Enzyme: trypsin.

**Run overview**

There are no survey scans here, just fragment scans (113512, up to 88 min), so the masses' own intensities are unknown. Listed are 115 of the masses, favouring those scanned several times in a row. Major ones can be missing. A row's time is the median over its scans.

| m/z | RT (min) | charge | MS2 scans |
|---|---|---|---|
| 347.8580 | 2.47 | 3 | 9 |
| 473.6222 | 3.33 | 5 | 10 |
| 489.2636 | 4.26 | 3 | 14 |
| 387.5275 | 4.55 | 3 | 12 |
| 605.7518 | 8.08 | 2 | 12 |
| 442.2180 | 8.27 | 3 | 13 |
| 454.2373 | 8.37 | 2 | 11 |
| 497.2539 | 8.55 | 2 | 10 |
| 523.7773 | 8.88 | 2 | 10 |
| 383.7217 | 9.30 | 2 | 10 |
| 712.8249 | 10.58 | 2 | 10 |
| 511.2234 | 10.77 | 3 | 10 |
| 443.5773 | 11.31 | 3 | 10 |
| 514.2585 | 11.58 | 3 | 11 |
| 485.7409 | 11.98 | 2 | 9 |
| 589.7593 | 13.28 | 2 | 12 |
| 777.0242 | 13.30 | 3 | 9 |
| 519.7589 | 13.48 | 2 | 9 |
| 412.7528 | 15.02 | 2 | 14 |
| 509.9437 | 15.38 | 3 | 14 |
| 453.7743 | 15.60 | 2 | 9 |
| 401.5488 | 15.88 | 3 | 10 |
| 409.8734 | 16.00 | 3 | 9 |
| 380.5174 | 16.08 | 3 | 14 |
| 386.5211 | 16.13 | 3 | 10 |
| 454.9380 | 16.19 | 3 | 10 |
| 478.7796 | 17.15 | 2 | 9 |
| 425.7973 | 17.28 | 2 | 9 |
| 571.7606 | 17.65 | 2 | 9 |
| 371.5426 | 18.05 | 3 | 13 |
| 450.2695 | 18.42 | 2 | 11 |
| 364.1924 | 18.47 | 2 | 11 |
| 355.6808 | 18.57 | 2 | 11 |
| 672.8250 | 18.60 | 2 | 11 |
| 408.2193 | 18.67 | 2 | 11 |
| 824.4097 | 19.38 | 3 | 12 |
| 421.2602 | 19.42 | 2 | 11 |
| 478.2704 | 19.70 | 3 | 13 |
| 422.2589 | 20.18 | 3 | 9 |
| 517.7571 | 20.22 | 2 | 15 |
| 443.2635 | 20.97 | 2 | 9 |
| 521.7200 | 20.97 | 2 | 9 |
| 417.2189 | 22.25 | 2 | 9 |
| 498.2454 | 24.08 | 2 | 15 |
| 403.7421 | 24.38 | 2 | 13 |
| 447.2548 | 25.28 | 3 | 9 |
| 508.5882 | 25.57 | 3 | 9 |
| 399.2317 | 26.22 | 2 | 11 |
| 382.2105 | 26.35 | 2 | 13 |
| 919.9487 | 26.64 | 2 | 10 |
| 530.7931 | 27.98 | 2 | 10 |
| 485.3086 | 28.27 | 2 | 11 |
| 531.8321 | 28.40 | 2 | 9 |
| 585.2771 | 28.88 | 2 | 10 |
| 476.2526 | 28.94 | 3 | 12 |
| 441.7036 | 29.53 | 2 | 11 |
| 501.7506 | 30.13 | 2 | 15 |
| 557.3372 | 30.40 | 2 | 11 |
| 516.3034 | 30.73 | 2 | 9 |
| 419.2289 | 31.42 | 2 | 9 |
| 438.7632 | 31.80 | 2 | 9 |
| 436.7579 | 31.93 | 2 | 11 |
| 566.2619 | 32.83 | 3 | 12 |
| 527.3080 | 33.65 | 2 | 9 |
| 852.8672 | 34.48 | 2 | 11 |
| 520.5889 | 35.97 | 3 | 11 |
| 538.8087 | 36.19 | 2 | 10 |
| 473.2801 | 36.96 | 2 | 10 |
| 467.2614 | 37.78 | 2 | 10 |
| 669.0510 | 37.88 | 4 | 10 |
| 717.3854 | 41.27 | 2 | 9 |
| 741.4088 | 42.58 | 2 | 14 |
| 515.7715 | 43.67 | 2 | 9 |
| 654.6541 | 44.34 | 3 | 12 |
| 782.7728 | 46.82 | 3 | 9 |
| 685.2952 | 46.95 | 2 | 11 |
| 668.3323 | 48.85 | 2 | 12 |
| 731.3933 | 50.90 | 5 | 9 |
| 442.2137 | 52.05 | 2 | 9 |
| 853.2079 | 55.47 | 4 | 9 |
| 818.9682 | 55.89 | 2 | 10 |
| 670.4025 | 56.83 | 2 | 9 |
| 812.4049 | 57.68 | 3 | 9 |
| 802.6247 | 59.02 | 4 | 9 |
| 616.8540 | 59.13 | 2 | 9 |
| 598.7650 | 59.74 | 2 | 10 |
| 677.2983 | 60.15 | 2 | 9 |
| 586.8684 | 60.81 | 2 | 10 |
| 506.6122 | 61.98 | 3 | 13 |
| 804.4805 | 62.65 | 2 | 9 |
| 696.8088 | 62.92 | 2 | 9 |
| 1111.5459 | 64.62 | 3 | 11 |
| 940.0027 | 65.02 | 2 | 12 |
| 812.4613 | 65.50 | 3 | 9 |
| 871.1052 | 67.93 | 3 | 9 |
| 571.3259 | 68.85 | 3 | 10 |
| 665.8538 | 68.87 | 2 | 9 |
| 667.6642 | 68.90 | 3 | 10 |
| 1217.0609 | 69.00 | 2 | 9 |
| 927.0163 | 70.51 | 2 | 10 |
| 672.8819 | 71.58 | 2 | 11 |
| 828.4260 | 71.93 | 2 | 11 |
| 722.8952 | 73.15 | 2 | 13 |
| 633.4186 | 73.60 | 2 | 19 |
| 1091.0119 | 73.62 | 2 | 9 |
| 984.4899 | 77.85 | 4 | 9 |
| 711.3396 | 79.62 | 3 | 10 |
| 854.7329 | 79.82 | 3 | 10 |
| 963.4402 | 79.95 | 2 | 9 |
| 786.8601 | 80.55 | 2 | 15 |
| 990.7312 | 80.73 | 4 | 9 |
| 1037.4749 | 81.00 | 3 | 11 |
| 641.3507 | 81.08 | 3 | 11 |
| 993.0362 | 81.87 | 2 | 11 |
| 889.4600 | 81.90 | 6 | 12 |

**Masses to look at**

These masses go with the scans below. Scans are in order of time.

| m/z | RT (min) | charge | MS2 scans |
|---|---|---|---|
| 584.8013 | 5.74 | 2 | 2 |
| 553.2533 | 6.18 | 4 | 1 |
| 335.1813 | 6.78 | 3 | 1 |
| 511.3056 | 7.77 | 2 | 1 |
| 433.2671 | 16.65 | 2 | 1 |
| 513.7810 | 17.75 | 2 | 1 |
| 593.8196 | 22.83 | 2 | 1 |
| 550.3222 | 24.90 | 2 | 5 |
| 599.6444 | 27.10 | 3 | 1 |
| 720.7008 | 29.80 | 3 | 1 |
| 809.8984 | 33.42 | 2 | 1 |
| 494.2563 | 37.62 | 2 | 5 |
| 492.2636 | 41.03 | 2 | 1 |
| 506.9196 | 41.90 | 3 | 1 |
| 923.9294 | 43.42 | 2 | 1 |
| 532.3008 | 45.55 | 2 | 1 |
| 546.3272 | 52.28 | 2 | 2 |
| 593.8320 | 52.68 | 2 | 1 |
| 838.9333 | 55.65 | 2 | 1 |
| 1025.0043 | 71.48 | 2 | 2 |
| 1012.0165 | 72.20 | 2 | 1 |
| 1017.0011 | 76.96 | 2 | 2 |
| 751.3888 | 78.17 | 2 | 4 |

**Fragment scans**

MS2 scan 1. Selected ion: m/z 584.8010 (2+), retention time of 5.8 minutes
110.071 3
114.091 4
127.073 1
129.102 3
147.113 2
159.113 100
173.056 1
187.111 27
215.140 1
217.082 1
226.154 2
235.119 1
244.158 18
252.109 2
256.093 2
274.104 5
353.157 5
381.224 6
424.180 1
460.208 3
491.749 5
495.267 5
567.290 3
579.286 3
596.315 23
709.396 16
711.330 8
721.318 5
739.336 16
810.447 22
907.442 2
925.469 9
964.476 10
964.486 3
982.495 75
Best candidate: SVGDTITNHPK
Confidence: 0.99
Peak assignments: 110.071 -> H immonium, 129.102 -> y1-18, 147.113 -> y1, 159.113 -> a2, 173.056 -> internal-GD, 187.111 -> b2, 215.140 -> internal-TI, 217.082 -> internal-DT, 226.154 -> y2-18, 235.119 -> internal-HP, 252.109 -> internal-NH, 256.093 -> internal-GDT-18, 274.104 -> internal-GDT, 353.157 -> internal-TNH, 381.224 -> y3, 460.208 -> b5, 491.749 -> y9^2+, 495.267 -> y4, 579.286 -> y5-17, 596.315 -> y5, 709.396 -> y6, 810.447 -> y7, 925.469 -> y8, 964.486 -> y9-18, 982.495 -> y9

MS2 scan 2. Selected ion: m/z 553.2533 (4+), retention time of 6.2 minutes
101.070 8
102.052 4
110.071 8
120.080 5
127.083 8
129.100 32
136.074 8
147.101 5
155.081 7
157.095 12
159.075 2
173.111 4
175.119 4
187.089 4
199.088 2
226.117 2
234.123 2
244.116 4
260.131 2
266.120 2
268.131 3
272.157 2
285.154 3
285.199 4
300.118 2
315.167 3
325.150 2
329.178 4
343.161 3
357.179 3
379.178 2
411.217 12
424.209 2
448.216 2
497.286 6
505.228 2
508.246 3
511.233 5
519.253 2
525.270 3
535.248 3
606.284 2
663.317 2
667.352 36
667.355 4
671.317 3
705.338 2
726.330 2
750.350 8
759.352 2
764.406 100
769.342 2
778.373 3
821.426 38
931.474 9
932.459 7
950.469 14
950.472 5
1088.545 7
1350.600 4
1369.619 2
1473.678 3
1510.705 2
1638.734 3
Best candidate: HQIEYSTSASHQAYSASGER selected as M+1
Confidence: 0.90
Peak assignments: 101.070 -> Q immonium, 110.071 -> H immonium, 136.074 -> Y immonium, 175.119 -> y1, 260.131 -> y5^2+, 266.120 -> b2, 448.216 -> y4, 508.246 -> b4, 519.253 -> y5, 535.248 -> b14^3+, 606.284 -> y6, 671.317 -> b5, 726.330 -> y14^2+, 769.342 -> y7, 1350.600 -> y13, 1369.619 -> b12

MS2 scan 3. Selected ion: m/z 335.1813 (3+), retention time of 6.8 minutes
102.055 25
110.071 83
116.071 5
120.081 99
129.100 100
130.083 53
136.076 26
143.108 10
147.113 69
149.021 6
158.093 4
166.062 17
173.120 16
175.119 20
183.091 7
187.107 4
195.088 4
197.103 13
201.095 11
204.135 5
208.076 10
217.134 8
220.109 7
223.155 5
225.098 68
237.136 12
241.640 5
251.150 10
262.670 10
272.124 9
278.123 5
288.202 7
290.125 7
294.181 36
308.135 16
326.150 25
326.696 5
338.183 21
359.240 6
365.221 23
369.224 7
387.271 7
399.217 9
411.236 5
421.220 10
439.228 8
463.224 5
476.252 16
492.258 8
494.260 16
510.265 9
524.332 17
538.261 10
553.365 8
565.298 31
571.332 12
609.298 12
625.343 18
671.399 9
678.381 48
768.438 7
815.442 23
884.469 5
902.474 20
Best candidate: TSHLAEAFK
Confidence: 0.90
Peak assignments: 102.055 -> E immonium, 110.071 -> H immonium, 120.081 -> F immonium, 147.113 -> y1, 197.103 -> internal-SH-28, 223.155 -> internal-HL-28, 225.098 -> internal-SH, 251.150 -> internal-HL, 272.124 -> internal-AEA, 294.181 -> y2, 308.135 -> b3-18, 326.150 -> b3, 338.183 -> internal-SHL, 365.221 -> y3, 399.217 -> y7-18^2+, 411.236 -> a4, 421.220 -> b4-18, 439.228 -> b4, 476.252 -> y4-18, 492.258 -> b5-18, 494.260 -> y4, 510.265 -> b5, 565.298 -> y5, 678.381 -> y6, 815.442 -> y7, 884.469 -> y8-18, 902.474 -> y8

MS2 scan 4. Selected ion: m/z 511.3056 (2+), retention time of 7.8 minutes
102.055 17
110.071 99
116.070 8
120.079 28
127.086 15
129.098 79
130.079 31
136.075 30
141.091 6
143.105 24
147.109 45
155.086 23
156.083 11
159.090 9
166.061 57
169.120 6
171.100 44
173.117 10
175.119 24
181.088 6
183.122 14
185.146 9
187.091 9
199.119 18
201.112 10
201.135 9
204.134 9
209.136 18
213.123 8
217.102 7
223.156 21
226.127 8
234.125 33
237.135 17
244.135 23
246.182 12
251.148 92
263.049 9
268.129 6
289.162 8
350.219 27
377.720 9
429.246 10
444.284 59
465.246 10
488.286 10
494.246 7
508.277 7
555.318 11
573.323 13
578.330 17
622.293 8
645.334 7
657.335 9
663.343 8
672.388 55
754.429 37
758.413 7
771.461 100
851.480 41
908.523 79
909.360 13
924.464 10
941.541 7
Best candidate: IHVVEPTVK
Confidence: 0.99
Peak assignments: 102.055 -> E immonium, 110.071 -> H immonium, 223.156 -> a2, 237.135 -> internal-HV, 246.182 -> y2, 251.148 -> b2, 350.219 -> b3, 377.720 -> y7-17^2+, 429.246 -> b8-18^2+, 444.284 -> y4, 465.246 -> internal-HVVE, 555.318 -> y5-18, 573.323 -> y5, 578.330 -> b5, 672.388 -> y6, 754.429 -> y7-17, 758.413 -> b7-18, 771.461 -> y7, 908.523 -> y8

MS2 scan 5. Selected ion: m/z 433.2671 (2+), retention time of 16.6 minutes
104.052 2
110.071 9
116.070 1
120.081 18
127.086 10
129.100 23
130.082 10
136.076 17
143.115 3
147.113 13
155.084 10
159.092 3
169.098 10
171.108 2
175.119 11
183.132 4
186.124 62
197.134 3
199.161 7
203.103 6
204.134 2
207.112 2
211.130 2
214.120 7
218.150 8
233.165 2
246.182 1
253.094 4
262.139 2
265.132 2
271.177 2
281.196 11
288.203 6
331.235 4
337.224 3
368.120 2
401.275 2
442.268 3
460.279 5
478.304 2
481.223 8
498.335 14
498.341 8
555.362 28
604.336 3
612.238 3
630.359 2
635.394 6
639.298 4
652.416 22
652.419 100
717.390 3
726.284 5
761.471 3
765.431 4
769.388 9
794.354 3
Best candidate: NVPGPILR
Confidence: 0.85
Peak assignments: 175.119 -> y1, 186.124 -> a2, 214.120 -> b2, 271.177 -> y2-17, 288.203 -> y2, 478.304 -> internal-PGPIL, 498.341 -> y4, 555.362 -> y5, 635.394 -> y6-17, 652.416 -> y6

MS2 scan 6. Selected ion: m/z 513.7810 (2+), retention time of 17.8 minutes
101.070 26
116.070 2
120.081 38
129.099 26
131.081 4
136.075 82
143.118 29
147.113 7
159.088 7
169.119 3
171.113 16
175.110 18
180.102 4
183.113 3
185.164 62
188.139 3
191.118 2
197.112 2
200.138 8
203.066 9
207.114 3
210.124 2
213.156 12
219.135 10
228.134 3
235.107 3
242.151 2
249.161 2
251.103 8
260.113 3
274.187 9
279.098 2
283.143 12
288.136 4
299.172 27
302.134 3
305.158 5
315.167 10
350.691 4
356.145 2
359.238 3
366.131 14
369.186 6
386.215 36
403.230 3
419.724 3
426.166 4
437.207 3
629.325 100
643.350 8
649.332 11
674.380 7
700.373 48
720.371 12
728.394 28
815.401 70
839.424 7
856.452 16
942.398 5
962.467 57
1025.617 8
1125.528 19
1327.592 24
Best candidate: GLQVPEEVR
Confidence: 0.95
Peak assignments: 101.070 -> Q immonium, 143.118 -> a2, 171.113 -> b2, 274.187 -> y2, 299.172 -> b3, 315.167 -> y5^2+, 356.145 -> internal-PEE, 403.230 -> y3, 419.724 -> y7-18^2+, 629.325 -> y5, 728.394 -> y6, 839.424 -> y7-17, 856.452 -> y7

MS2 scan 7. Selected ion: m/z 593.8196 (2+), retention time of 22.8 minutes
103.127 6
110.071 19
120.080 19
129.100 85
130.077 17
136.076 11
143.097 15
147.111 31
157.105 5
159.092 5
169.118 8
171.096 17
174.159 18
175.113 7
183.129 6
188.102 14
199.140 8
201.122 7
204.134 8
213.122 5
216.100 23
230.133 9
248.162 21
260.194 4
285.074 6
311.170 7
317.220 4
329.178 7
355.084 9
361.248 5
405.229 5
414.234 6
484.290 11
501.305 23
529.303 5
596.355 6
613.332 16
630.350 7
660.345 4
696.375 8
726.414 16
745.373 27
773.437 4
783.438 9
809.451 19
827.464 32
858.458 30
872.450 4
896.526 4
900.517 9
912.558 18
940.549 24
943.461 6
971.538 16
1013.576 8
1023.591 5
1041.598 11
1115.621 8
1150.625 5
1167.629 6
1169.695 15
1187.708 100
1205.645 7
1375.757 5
Best candidate: NTLIDEPSIGK
Confidence: 0.99
Peak assignments: 147.111 -> y1, 188.102 -> a2, 204.134 -> y2, 216.100 -> b2, 311.170 -> b3-18, 317.220 -> y3, 329.178 -> b3, 501.305 -> y5, 630.350 -> y6, 745.373 -> y7, 858.458 -> y8, 971.538 -> y9

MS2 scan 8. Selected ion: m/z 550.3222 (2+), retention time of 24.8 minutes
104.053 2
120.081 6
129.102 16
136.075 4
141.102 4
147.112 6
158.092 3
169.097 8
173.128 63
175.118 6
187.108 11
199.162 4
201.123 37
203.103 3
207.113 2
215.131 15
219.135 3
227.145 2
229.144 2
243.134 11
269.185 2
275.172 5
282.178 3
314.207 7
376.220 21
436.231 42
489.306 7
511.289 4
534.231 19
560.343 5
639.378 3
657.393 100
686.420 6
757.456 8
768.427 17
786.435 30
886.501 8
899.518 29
Best candidate: SLIEPAITGAK
Confidence: 0.99
Peak assignments: 129.102 -> y1-18, 141.102 -> internal-PA-28, 147.112 -> y1, 169.097 -> internal-PA, 173.128 -> a2, 201.123 -> b2, 243.134 -> internal-IE, 275.172 -> y3, 314.207 -> b3, 376.220 -> y4, 489.306 -> y5, 511.289 -> internal-PAITGA, 560.343 -> y6, 639.378 -> y7-18, 657.393 -> y7, 768.427 -> y8-18, 786.435 -> y8, 899.518 -> y9

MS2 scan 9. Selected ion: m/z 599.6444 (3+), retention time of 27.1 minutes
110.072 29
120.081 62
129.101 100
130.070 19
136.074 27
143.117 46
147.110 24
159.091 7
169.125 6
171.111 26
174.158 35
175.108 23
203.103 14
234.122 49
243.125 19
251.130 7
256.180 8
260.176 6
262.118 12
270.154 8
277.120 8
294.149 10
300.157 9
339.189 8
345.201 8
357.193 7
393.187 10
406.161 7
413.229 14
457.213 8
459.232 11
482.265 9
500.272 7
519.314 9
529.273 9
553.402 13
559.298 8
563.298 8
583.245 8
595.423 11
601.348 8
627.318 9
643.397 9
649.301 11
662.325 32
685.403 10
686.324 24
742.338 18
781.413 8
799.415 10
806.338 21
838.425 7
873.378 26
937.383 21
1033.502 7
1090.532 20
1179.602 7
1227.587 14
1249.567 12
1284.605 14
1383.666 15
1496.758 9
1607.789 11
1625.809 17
Best candidate: GIELVGHGSFLSADHTR selected as M+1
Confidence: 0.99
Peak assignments: 110.072 -> H immonium, 120.081 -> F immonium, 143.117 -> a2, 171.111 -> b2, 300.157 -> b3, 413.229 -> y3, 686.324 -> y6, 799.415 -> y7, 1033.502 -> y9, 1090.532 -> y10, 1179.602 -> b12-18, 1227.587 -> y11, 1284.605 -> y12, 1383.666 -> b14, 1496.758 -> y14, 1607.789 -> y15-18, 1625.809 -> y15

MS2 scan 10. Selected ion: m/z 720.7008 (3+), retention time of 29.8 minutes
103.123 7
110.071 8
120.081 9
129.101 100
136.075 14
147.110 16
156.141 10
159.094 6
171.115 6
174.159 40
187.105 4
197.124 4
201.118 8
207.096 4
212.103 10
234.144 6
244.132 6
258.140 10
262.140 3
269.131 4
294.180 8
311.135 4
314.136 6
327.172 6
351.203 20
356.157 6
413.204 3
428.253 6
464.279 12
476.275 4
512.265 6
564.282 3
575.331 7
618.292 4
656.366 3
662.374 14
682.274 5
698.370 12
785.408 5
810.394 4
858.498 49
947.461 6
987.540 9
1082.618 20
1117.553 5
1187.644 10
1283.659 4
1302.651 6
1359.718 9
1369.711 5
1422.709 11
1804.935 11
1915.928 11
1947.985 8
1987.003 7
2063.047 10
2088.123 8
Best candidate: PNGSPNDKYSLEPVSVELSK
Confidence: 0.99
Peak assignments: 129.101 -> y1-18, 136.075 -> Y immonium, 212.103 -> b2, 234.144 -> y2, 356.157 -> b4, 413.204 -> internal-EPVS, 476.275 -> y4, 575.331 -> y5, 618.292 -> internal-PNDKY, 662.374 -> y6, 682.274 -> b7, 858.498 -> y8, 987.540 -> y9, 1082.618 -> y10-18, 1187.644 -> y11, 1804.935 -> y16, 2063.047 -> y19

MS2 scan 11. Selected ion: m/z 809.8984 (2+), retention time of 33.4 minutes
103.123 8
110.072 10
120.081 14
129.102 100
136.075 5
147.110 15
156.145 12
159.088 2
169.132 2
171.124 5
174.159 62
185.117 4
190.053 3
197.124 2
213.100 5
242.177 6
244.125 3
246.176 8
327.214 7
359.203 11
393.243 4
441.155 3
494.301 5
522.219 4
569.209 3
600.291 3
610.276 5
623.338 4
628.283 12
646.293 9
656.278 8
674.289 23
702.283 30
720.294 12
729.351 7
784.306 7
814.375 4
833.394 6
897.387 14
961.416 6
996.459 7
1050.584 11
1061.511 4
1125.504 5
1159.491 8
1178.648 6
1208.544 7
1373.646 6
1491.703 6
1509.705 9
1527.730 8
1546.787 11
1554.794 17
Best candidate: (ac)-M(ox)NHQSQIVETFVK
Confidence: 0.99
Peak assignments: 110.072 -> H immonium, 120.081 -> F immonium, 129.102 -> y1-18, 147.110 -> y1, 190.053 -> b1, 393.243 -> y3, 441.155 -> b3, 494.301 -> y4, 569.209 -> b4, 623.338 -> y5, 784.306 -> b6, 833.394 -> b7-64, 897.387 -> b7, 996.459 -> b8, 1050.584 -> y9, 1125.504 -> b9, 1178.648 -> y10, 1208.544 -> b10-18

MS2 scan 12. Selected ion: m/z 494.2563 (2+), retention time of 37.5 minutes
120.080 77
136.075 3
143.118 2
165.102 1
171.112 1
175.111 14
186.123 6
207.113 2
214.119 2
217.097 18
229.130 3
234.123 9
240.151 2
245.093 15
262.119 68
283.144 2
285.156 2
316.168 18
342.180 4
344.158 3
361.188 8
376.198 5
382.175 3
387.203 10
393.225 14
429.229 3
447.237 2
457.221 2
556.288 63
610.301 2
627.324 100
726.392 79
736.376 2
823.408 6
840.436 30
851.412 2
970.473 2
Best candidate: FNVAYFAR
Confidence: 0.99
Peak assignments: 120.080 -> F immonium, 136.075 -> Y immonium, 143.118 -> internal-VA-28, 171.112 -> internal-VA, 186.123 -> internal-NV-28, 214.119 -> internal-NV, 229.130 -> y2-17, 234.123 -> a2, 245.093 -> b2-17, 262.119 -> b2, 285.156 -> internal-NVA, 344.158 -> b3-17, 361.188 -> b3, 376.198 -> y3-17, 382.175 -> internal-AYF, 393.225 -> y3, 556.288 -> y4, 610.301 -> y5-17, 627.324 -> y5, 726.392 -> y6, 823.408 -> y7-17, 840.436 -> y7

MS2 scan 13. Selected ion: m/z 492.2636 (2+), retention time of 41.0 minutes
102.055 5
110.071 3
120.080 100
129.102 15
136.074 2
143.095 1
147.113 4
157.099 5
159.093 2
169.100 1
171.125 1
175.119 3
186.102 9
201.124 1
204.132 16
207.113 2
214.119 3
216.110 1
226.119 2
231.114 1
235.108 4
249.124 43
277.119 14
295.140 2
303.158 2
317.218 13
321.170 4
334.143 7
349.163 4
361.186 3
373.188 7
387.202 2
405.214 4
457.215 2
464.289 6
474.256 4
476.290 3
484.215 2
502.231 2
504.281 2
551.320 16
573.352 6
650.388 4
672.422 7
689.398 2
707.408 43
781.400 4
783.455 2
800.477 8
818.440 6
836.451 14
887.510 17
Best candidate: FEGVSFLGK
Confidence: 0.99
Peak assignments: 102.055 -> E immonium, 120.080 -> F immonium, 129.102 -> y1-18, 147.113 -> y1, 204.132 -> y2, 207.113 -> internal-SF-28, 235.108 -> internal-SF, 249.124 -> a2, 277.119 -> b2, 317.218 -> y3, 334.143 -> b3, 405.214 -> internal-SFLG, 464.289 -> y4, 502.231 -> b5-18, 551.320 -> y5, 650.388 -> y6, 689.398 -> y7-18, 707.408 -> y7, 818.440 -> y8-18, 836.451 -> y8

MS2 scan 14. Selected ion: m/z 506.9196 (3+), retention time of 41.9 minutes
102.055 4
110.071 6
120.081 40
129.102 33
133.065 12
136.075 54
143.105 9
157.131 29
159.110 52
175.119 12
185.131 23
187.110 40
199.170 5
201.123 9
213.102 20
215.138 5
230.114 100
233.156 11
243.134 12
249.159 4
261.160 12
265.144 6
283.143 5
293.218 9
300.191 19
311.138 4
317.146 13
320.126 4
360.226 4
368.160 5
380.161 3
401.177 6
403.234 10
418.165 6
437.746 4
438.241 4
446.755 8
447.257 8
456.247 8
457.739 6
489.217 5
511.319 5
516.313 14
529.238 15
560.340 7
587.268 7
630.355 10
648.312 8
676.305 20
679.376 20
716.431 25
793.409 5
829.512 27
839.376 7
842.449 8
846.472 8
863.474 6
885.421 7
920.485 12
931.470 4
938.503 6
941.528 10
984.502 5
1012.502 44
Best candidate: REDQFYYLLDR selected as M+1
Confidence: 0.99
Peak assignments: 102.055 -> E immonium, 120.081 -> F immonium, 136.075 -> Y immonium, 175.119 -> y1, 401.177 -> b3, 403.234 -> y3, 516.313 -> y4, 529.238 -> b4, 648.312 -> a5, 676.305 -> b5, 679.376 -> y5, 839.376 -> b6, 842.449 -> y6

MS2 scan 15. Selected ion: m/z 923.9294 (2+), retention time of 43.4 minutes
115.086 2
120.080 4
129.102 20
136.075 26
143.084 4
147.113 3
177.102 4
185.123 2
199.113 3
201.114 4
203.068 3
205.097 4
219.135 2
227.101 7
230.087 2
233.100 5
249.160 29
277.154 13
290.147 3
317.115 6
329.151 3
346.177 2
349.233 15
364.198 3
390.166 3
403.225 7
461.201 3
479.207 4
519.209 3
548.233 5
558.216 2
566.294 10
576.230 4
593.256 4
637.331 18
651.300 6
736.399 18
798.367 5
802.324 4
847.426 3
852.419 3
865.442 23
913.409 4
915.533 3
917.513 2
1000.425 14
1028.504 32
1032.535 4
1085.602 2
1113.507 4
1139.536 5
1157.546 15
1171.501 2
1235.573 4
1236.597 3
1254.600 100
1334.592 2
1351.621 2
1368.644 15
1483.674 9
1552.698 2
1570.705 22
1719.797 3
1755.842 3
Best candidate: YLSDNPEYEVAYLDR
Confidence: 0.99
Peak assignments: 136.075 -> Y immonium, 203.068 -> internal-SD, 227.101 -> internal-PE, 249.160 -> a2, 277.154 -> b2, 290.147 -> y2, 346.177 -> b3-18, 390.166 -> internal-PEY, 461.201 -> b4-18, 519.209 -> internal-PEYE, 566.294 -> y4, 576.230 -> b5-17, 593.256 -> b5, 637.331 -> y5, 736.399 -> y6, 802.324 -> b7-17, 847.426 -> y7-18, 865.442 -> y7, 1028.504 -> y8, 1139.536 -> y9-18, 1157.546 -> y9, 1236.597 -> y10-18, 1254.600 -> y10, 1351.621 -> y11-17, 1368.644 -> y11, 1483.674 -> y12, 1552.698 -> y13-18, 1570.705 -> y13

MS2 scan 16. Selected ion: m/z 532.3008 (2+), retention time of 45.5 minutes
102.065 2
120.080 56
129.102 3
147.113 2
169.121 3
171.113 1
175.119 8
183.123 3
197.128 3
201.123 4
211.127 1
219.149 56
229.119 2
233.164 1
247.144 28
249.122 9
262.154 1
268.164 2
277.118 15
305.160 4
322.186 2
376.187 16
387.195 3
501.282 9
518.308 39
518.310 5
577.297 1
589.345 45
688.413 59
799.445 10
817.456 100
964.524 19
Best candidate: VFEVAPVFR
Confidence: 0.99
Peak assignments: 120.080 -> F immonium, 171.113 -> internal-VA, 175.119 -> y1, 197.128 -> internal-PV, 201.123 -> internal-EV-28, 219.149 -> a2, 229.119 -> internal-EV, 247.144 -> b2, 249.122 -> internal-FE-28, 268.164 -> internal-VAP, 277.118 -> internal-FE, 305.160 -> y2-17, 322.186 -> y2, 376.187 -> b3, 501.282 -> y4-17, 518.308 -> y4, 589.345 -> y5, 688.413 -> y6, 799.445 -> y7-18, 817.456 -> y7, 964.524 -> y8

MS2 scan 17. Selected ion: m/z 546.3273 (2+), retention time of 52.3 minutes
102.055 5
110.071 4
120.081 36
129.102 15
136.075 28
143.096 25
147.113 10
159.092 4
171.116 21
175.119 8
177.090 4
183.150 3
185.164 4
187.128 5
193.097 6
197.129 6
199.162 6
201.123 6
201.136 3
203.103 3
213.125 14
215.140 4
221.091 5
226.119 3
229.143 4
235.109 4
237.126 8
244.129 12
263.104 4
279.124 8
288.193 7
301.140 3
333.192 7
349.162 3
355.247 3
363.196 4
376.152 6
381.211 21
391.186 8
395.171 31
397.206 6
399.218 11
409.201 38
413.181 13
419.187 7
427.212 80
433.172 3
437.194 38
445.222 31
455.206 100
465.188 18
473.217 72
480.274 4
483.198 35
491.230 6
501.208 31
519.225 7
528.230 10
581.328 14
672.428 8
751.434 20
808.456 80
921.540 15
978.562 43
Best candidate: LGLGGLTVSFK
Confidence: 0.99
Peak assignments: 120.081 -> F immonium, 129.102 -> y1-18, 147.113 -> y1, 381.211 -> y3, 581.328 -> y5, 751.434 -> y7, 808.456 -> y8, 921.540 -> y9, 978.562 -> y10

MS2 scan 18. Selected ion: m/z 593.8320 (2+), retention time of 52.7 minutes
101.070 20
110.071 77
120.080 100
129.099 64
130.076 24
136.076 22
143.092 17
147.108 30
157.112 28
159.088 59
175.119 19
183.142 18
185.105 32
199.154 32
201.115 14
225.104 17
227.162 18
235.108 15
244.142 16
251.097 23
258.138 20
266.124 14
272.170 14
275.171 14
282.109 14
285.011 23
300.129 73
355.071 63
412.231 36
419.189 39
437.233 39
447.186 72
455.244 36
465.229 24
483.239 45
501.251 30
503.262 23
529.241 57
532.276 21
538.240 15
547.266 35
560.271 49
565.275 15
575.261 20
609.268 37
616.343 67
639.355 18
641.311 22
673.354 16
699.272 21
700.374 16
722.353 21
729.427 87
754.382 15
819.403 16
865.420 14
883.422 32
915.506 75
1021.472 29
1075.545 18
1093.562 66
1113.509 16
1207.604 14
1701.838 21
Best candidate: SALWLLQEAR
Confidence: 0.90
Peak assignments: 101.070 -> Q immonium, 175.119 -> y1, 503.262 -> y4, 616.343 -> y5, 729.427 -> y6, 915.506 -> y7

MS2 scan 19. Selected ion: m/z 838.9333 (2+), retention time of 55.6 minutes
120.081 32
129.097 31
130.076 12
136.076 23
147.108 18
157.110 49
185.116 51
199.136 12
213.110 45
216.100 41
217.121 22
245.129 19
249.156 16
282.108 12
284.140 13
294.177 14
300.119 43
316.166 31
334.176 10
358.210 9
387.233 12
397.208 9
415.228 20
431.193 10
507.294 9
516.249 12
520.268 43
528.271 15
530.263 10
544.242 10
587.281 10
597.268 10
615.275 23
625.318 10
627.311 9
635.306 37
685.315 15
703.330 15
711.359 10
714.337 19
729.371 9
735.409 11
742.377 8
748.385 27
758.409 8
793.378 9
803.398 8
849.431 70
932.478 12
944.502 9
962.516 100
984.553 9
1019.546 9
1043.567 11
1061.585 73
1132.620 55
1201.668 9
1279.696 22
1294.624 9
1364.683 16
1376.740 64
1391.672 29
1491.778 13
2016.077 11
Best candidate: SPDPFAVLTIDGSQTK selected as M+1
Confidence: 0.99
Peak assignments: 120.081 -> F immonium, 245.129 -> internal-PF, 282.108 -> b3-18, 300.119 -> b3, 316.166 -> internal-PFA, 358.210 -> y3-18, 431.193 -> internal-DPFA, 516.249 -> a5, 520.268 -> y5, 544.242 -> b5, 587.281 -> a6, 597.268 -> b6-18, 615.275 -> b6, 627.311 -> internal-PDPFAV, 635.306 -> y6, 714.337 -> b7, 748.385 -> y7, 849.431 -> y8, 944.502 -> y9-18, 962.516 -> y9, 1043.567 -> y10-18, 1061.585 -> y10, 1132.620 -> y11, 1279.696 -> y12, 1376.740 -> y13, 1491.778 -> y14

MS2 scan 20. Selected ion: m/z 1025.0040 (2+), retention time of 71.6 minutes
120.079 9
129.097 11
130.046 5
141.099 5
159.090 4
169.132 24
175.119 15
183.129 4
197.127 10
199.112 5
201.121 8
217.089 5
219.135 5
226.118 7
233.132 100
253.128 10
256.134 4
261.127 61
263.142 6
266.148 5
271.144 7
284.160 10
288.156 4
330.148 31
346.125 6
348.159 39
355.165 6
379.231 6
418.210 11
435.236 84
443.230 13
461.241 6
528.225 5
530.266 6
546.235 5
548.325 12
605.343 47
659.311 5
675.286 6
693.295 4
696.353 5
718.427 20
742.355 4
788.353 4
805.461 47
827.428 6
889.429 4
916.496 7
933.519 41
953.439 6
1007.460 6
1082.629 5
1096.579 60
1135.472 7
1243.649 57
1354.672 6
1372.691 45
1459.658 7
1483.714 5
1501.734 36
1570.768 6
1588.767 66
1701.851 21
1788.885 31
Best candidate: M(ox)ISLSEEFYQSLGLPYR
Confidence: 0.99
Peak assignments: 120.079 -> F immonium, 175.119 -> y1, 197.127 -> b2-64, 233.132 -> a2, 261.127 -> b2, 284.160 -> b3-64, 288.156 -> internal-SLS, 330.148 -> b3-18, 346.125 -> internal-SEE, 348.159 -> b3, 418.210 -> y3-17, 435.236 -> y3, 443.230 -> b4-18, 461.241 -> b4, 530.266 -> b5-18, 548.325 -> y4, 605.343 -> y5, 659.311 -> b6-18, 718.427 -> y6, 788.353 -> b7-18, 805.461 -> y7, 889.429 -> b8-64, 916.496 -> y8-17, 933.519 -> y8, 953.439 -> b8, 1096.579 -> y9, 1243.649 -> y10, 1354.672 -> y11-18, 1372.691 -> y11, 1483.714 -> y12-18, 1501.734 -> y12, 1570.768 -> y13-18, 1588.767 -> y13, 1701.851 -> y14, 1788.885 -> y15

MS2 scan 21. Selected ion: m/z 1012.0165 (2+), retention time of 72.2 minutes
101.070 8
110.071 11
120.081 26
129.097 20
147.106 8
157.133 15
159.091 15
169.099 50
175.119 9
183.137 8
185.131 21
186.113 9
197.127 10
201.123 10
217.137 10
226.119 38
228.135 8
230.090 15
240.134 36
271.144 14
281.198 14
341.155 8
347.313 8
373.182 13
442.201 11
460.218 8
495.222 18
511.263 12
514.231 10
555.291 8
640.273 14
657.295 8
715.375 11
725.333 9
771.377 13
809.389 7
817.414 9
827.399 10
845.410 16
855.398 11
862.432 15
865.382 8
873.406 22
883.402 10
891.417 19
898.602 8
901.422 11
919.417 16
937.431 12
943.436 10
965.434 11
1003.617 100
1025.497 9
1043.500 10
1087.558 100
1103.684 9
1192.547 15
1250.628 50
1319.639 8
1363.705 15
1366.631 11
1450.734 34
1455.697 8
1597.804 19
Best candidate: LSPQFSLYPQFTYYLR
Confidence: 0.99
Peak assignments: 101.070 -> Q immonium, 120.081 -> F immonium, 175.119 -> y1, 201.123 -> b2, 460.218 -> internal-SPQF, 555.291 -> b5-18, 715.375 -> y5, 845.410 -> y6-17, 1087.558 -> y8, 1250.628 -> y9, 1363.705 -> y10, 1450.734 -> y11, 1597.804 -> y12

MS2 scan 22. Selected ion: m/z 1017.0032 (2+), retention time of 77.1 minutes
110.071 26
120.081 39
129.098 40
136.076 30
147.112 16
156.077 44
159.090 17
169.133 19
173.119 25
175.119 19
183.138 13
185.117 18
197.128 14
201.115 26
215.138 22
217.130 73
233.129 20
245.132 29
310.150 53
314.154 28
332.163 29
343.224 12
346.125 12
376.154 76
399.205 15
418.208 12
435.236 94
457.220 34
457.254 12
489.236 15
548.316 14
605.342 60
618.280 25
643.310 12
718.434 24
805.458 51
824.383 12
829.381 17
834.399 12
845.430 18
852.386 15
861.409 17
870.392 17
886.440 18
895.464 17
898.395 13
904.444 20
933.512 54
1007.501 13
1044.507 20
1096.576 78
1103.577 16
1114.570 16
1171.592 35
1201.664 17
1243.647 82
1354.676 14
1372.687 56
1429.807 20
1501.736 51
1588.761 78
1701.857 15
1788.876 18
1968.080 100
Compared with scan 20, the neutral mass is about 16.00 Da lighter. The peaks in common include scan 20's y8, y9, y10, y11, y12, y13, y14 and y15. Moved by the same mass: that scan's b2 to 245.132, b3 to 332.163.
Best candidate: MISLSEEFYQSLGLPYR
Confidence: 0.99
Peak assignments: 120.081 -> F immonium, 136.076 -> Y immonium, 175.119 -> y1, 245.132 -> b2, 314.154 -> b3-18, 332.163 -> b3, 346.125 -> internal-SEE, 418.208 -> y3-17, 435.236 -> y3, 548.316 -> y4, 605.342 -> y5, 643.310 -> b6-18, 718.434 -> y6, 805.458 -> y7, 886.440 -> y15-17^2+, 933.512 -> y8, 1096.576 -> y9, 1243.647 -> y10, 1354.676 -> y11-18, 1372.687 -> y11, 1501.736 -> y12, 1588.761 -> y13, 1701.857 -> y14, 1788.876 -> y15

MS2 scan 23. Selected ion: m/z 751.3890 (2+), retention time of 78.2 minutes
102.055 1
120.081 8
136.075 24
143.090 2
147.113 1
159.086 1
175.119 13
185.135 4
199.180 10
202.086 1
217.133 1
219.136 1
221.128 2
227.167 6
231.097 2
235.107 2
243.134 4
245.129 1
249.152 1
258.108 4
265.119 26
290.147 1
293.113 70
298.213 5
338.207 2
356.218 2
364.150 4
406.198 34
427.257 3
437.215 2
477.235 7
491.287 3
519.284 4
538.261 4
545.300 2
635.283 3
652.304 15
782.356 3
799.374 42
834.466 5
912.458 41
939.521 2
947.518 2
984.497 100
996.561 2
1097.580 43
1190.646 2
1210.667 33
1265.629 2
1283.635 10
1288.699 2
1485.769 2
Best candidate: YELIALFNTFDR
Confidence: 0.99
Peak assignments: 102.055 -> E immonium, 120.081 -> F immonium, 136.075 -> Y immonium, 175.119 -> y1, 243.134 -> internal-EL, 265.119 -> a2, 290.147 -> y2, 293.113 -> b2, 298.213 -> internal-LIA, 338.207 -> internal-ELI-18, 356.218 -> internal-ELI, 364.150 -> internal-TFD, 406.198 -> b3, 427.257 -> internal-ELIA, 437.215 -> y3, 491.287 -> a4, 519.284 -> b4, 538.261 -> y4, 635.283 -> y5-17, 652.304 -> y5, 799.374 -> y6, 912.458 -> y7

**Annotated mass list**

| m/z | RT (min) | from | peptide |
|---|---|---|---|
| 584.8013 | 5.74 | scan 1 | SVGDTITNHPK |
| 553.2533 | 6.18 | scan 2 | HQIEYSTSASHQAYSASGER selected as M+1 |
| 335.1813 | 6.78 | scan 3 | TSHLAEAFK |
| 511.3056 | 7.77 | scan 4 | IHVVEPTVK |
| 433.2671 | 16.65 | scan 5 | NVPGPILR |
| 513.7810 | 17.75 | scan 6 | GLQVPEEVR |
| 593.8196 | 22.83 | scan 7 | NTLIDEPSIGK |
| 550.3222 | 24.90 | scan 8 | SLIEPAITGAK |
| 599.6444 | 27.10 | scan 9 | GIELVGHGSFLSADHTR selected as M+1 |
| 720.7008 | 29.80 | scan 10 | PNGSPNDKYSLEPVSVELSK |
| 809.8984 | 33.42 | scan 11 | (ac)-M(ox)NHQSQIVETFVK |
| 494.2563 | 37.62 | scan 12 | FNVAYFAR |
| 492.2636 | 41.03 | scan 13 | FEGVSFLGK |
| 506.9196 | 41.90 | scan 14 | REDQFYYLLDR selected as M+1 |
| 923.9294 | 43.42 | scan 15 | YLSDNPEYEVAYLDR |
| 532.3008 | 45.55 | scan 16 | VFEVAPVFR |
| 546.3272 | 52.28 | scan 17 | LGLGGLTVSFK |
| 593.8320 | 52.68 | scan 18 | SALWLLQEAR |
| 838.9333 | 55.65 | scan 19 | SPDPFAVLTIDGSQTK selected as M+1 |
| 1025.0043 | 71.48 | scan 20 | M(ox)ISLSEEFYQSLGLPYR |
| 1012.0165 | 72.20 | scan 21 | LSPQFSLYPQFTYYLR |
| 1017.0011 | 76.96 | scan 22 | MISLSEEFYQSLGLPYR |
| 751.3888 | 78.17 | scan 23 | YELIALFNTFDR |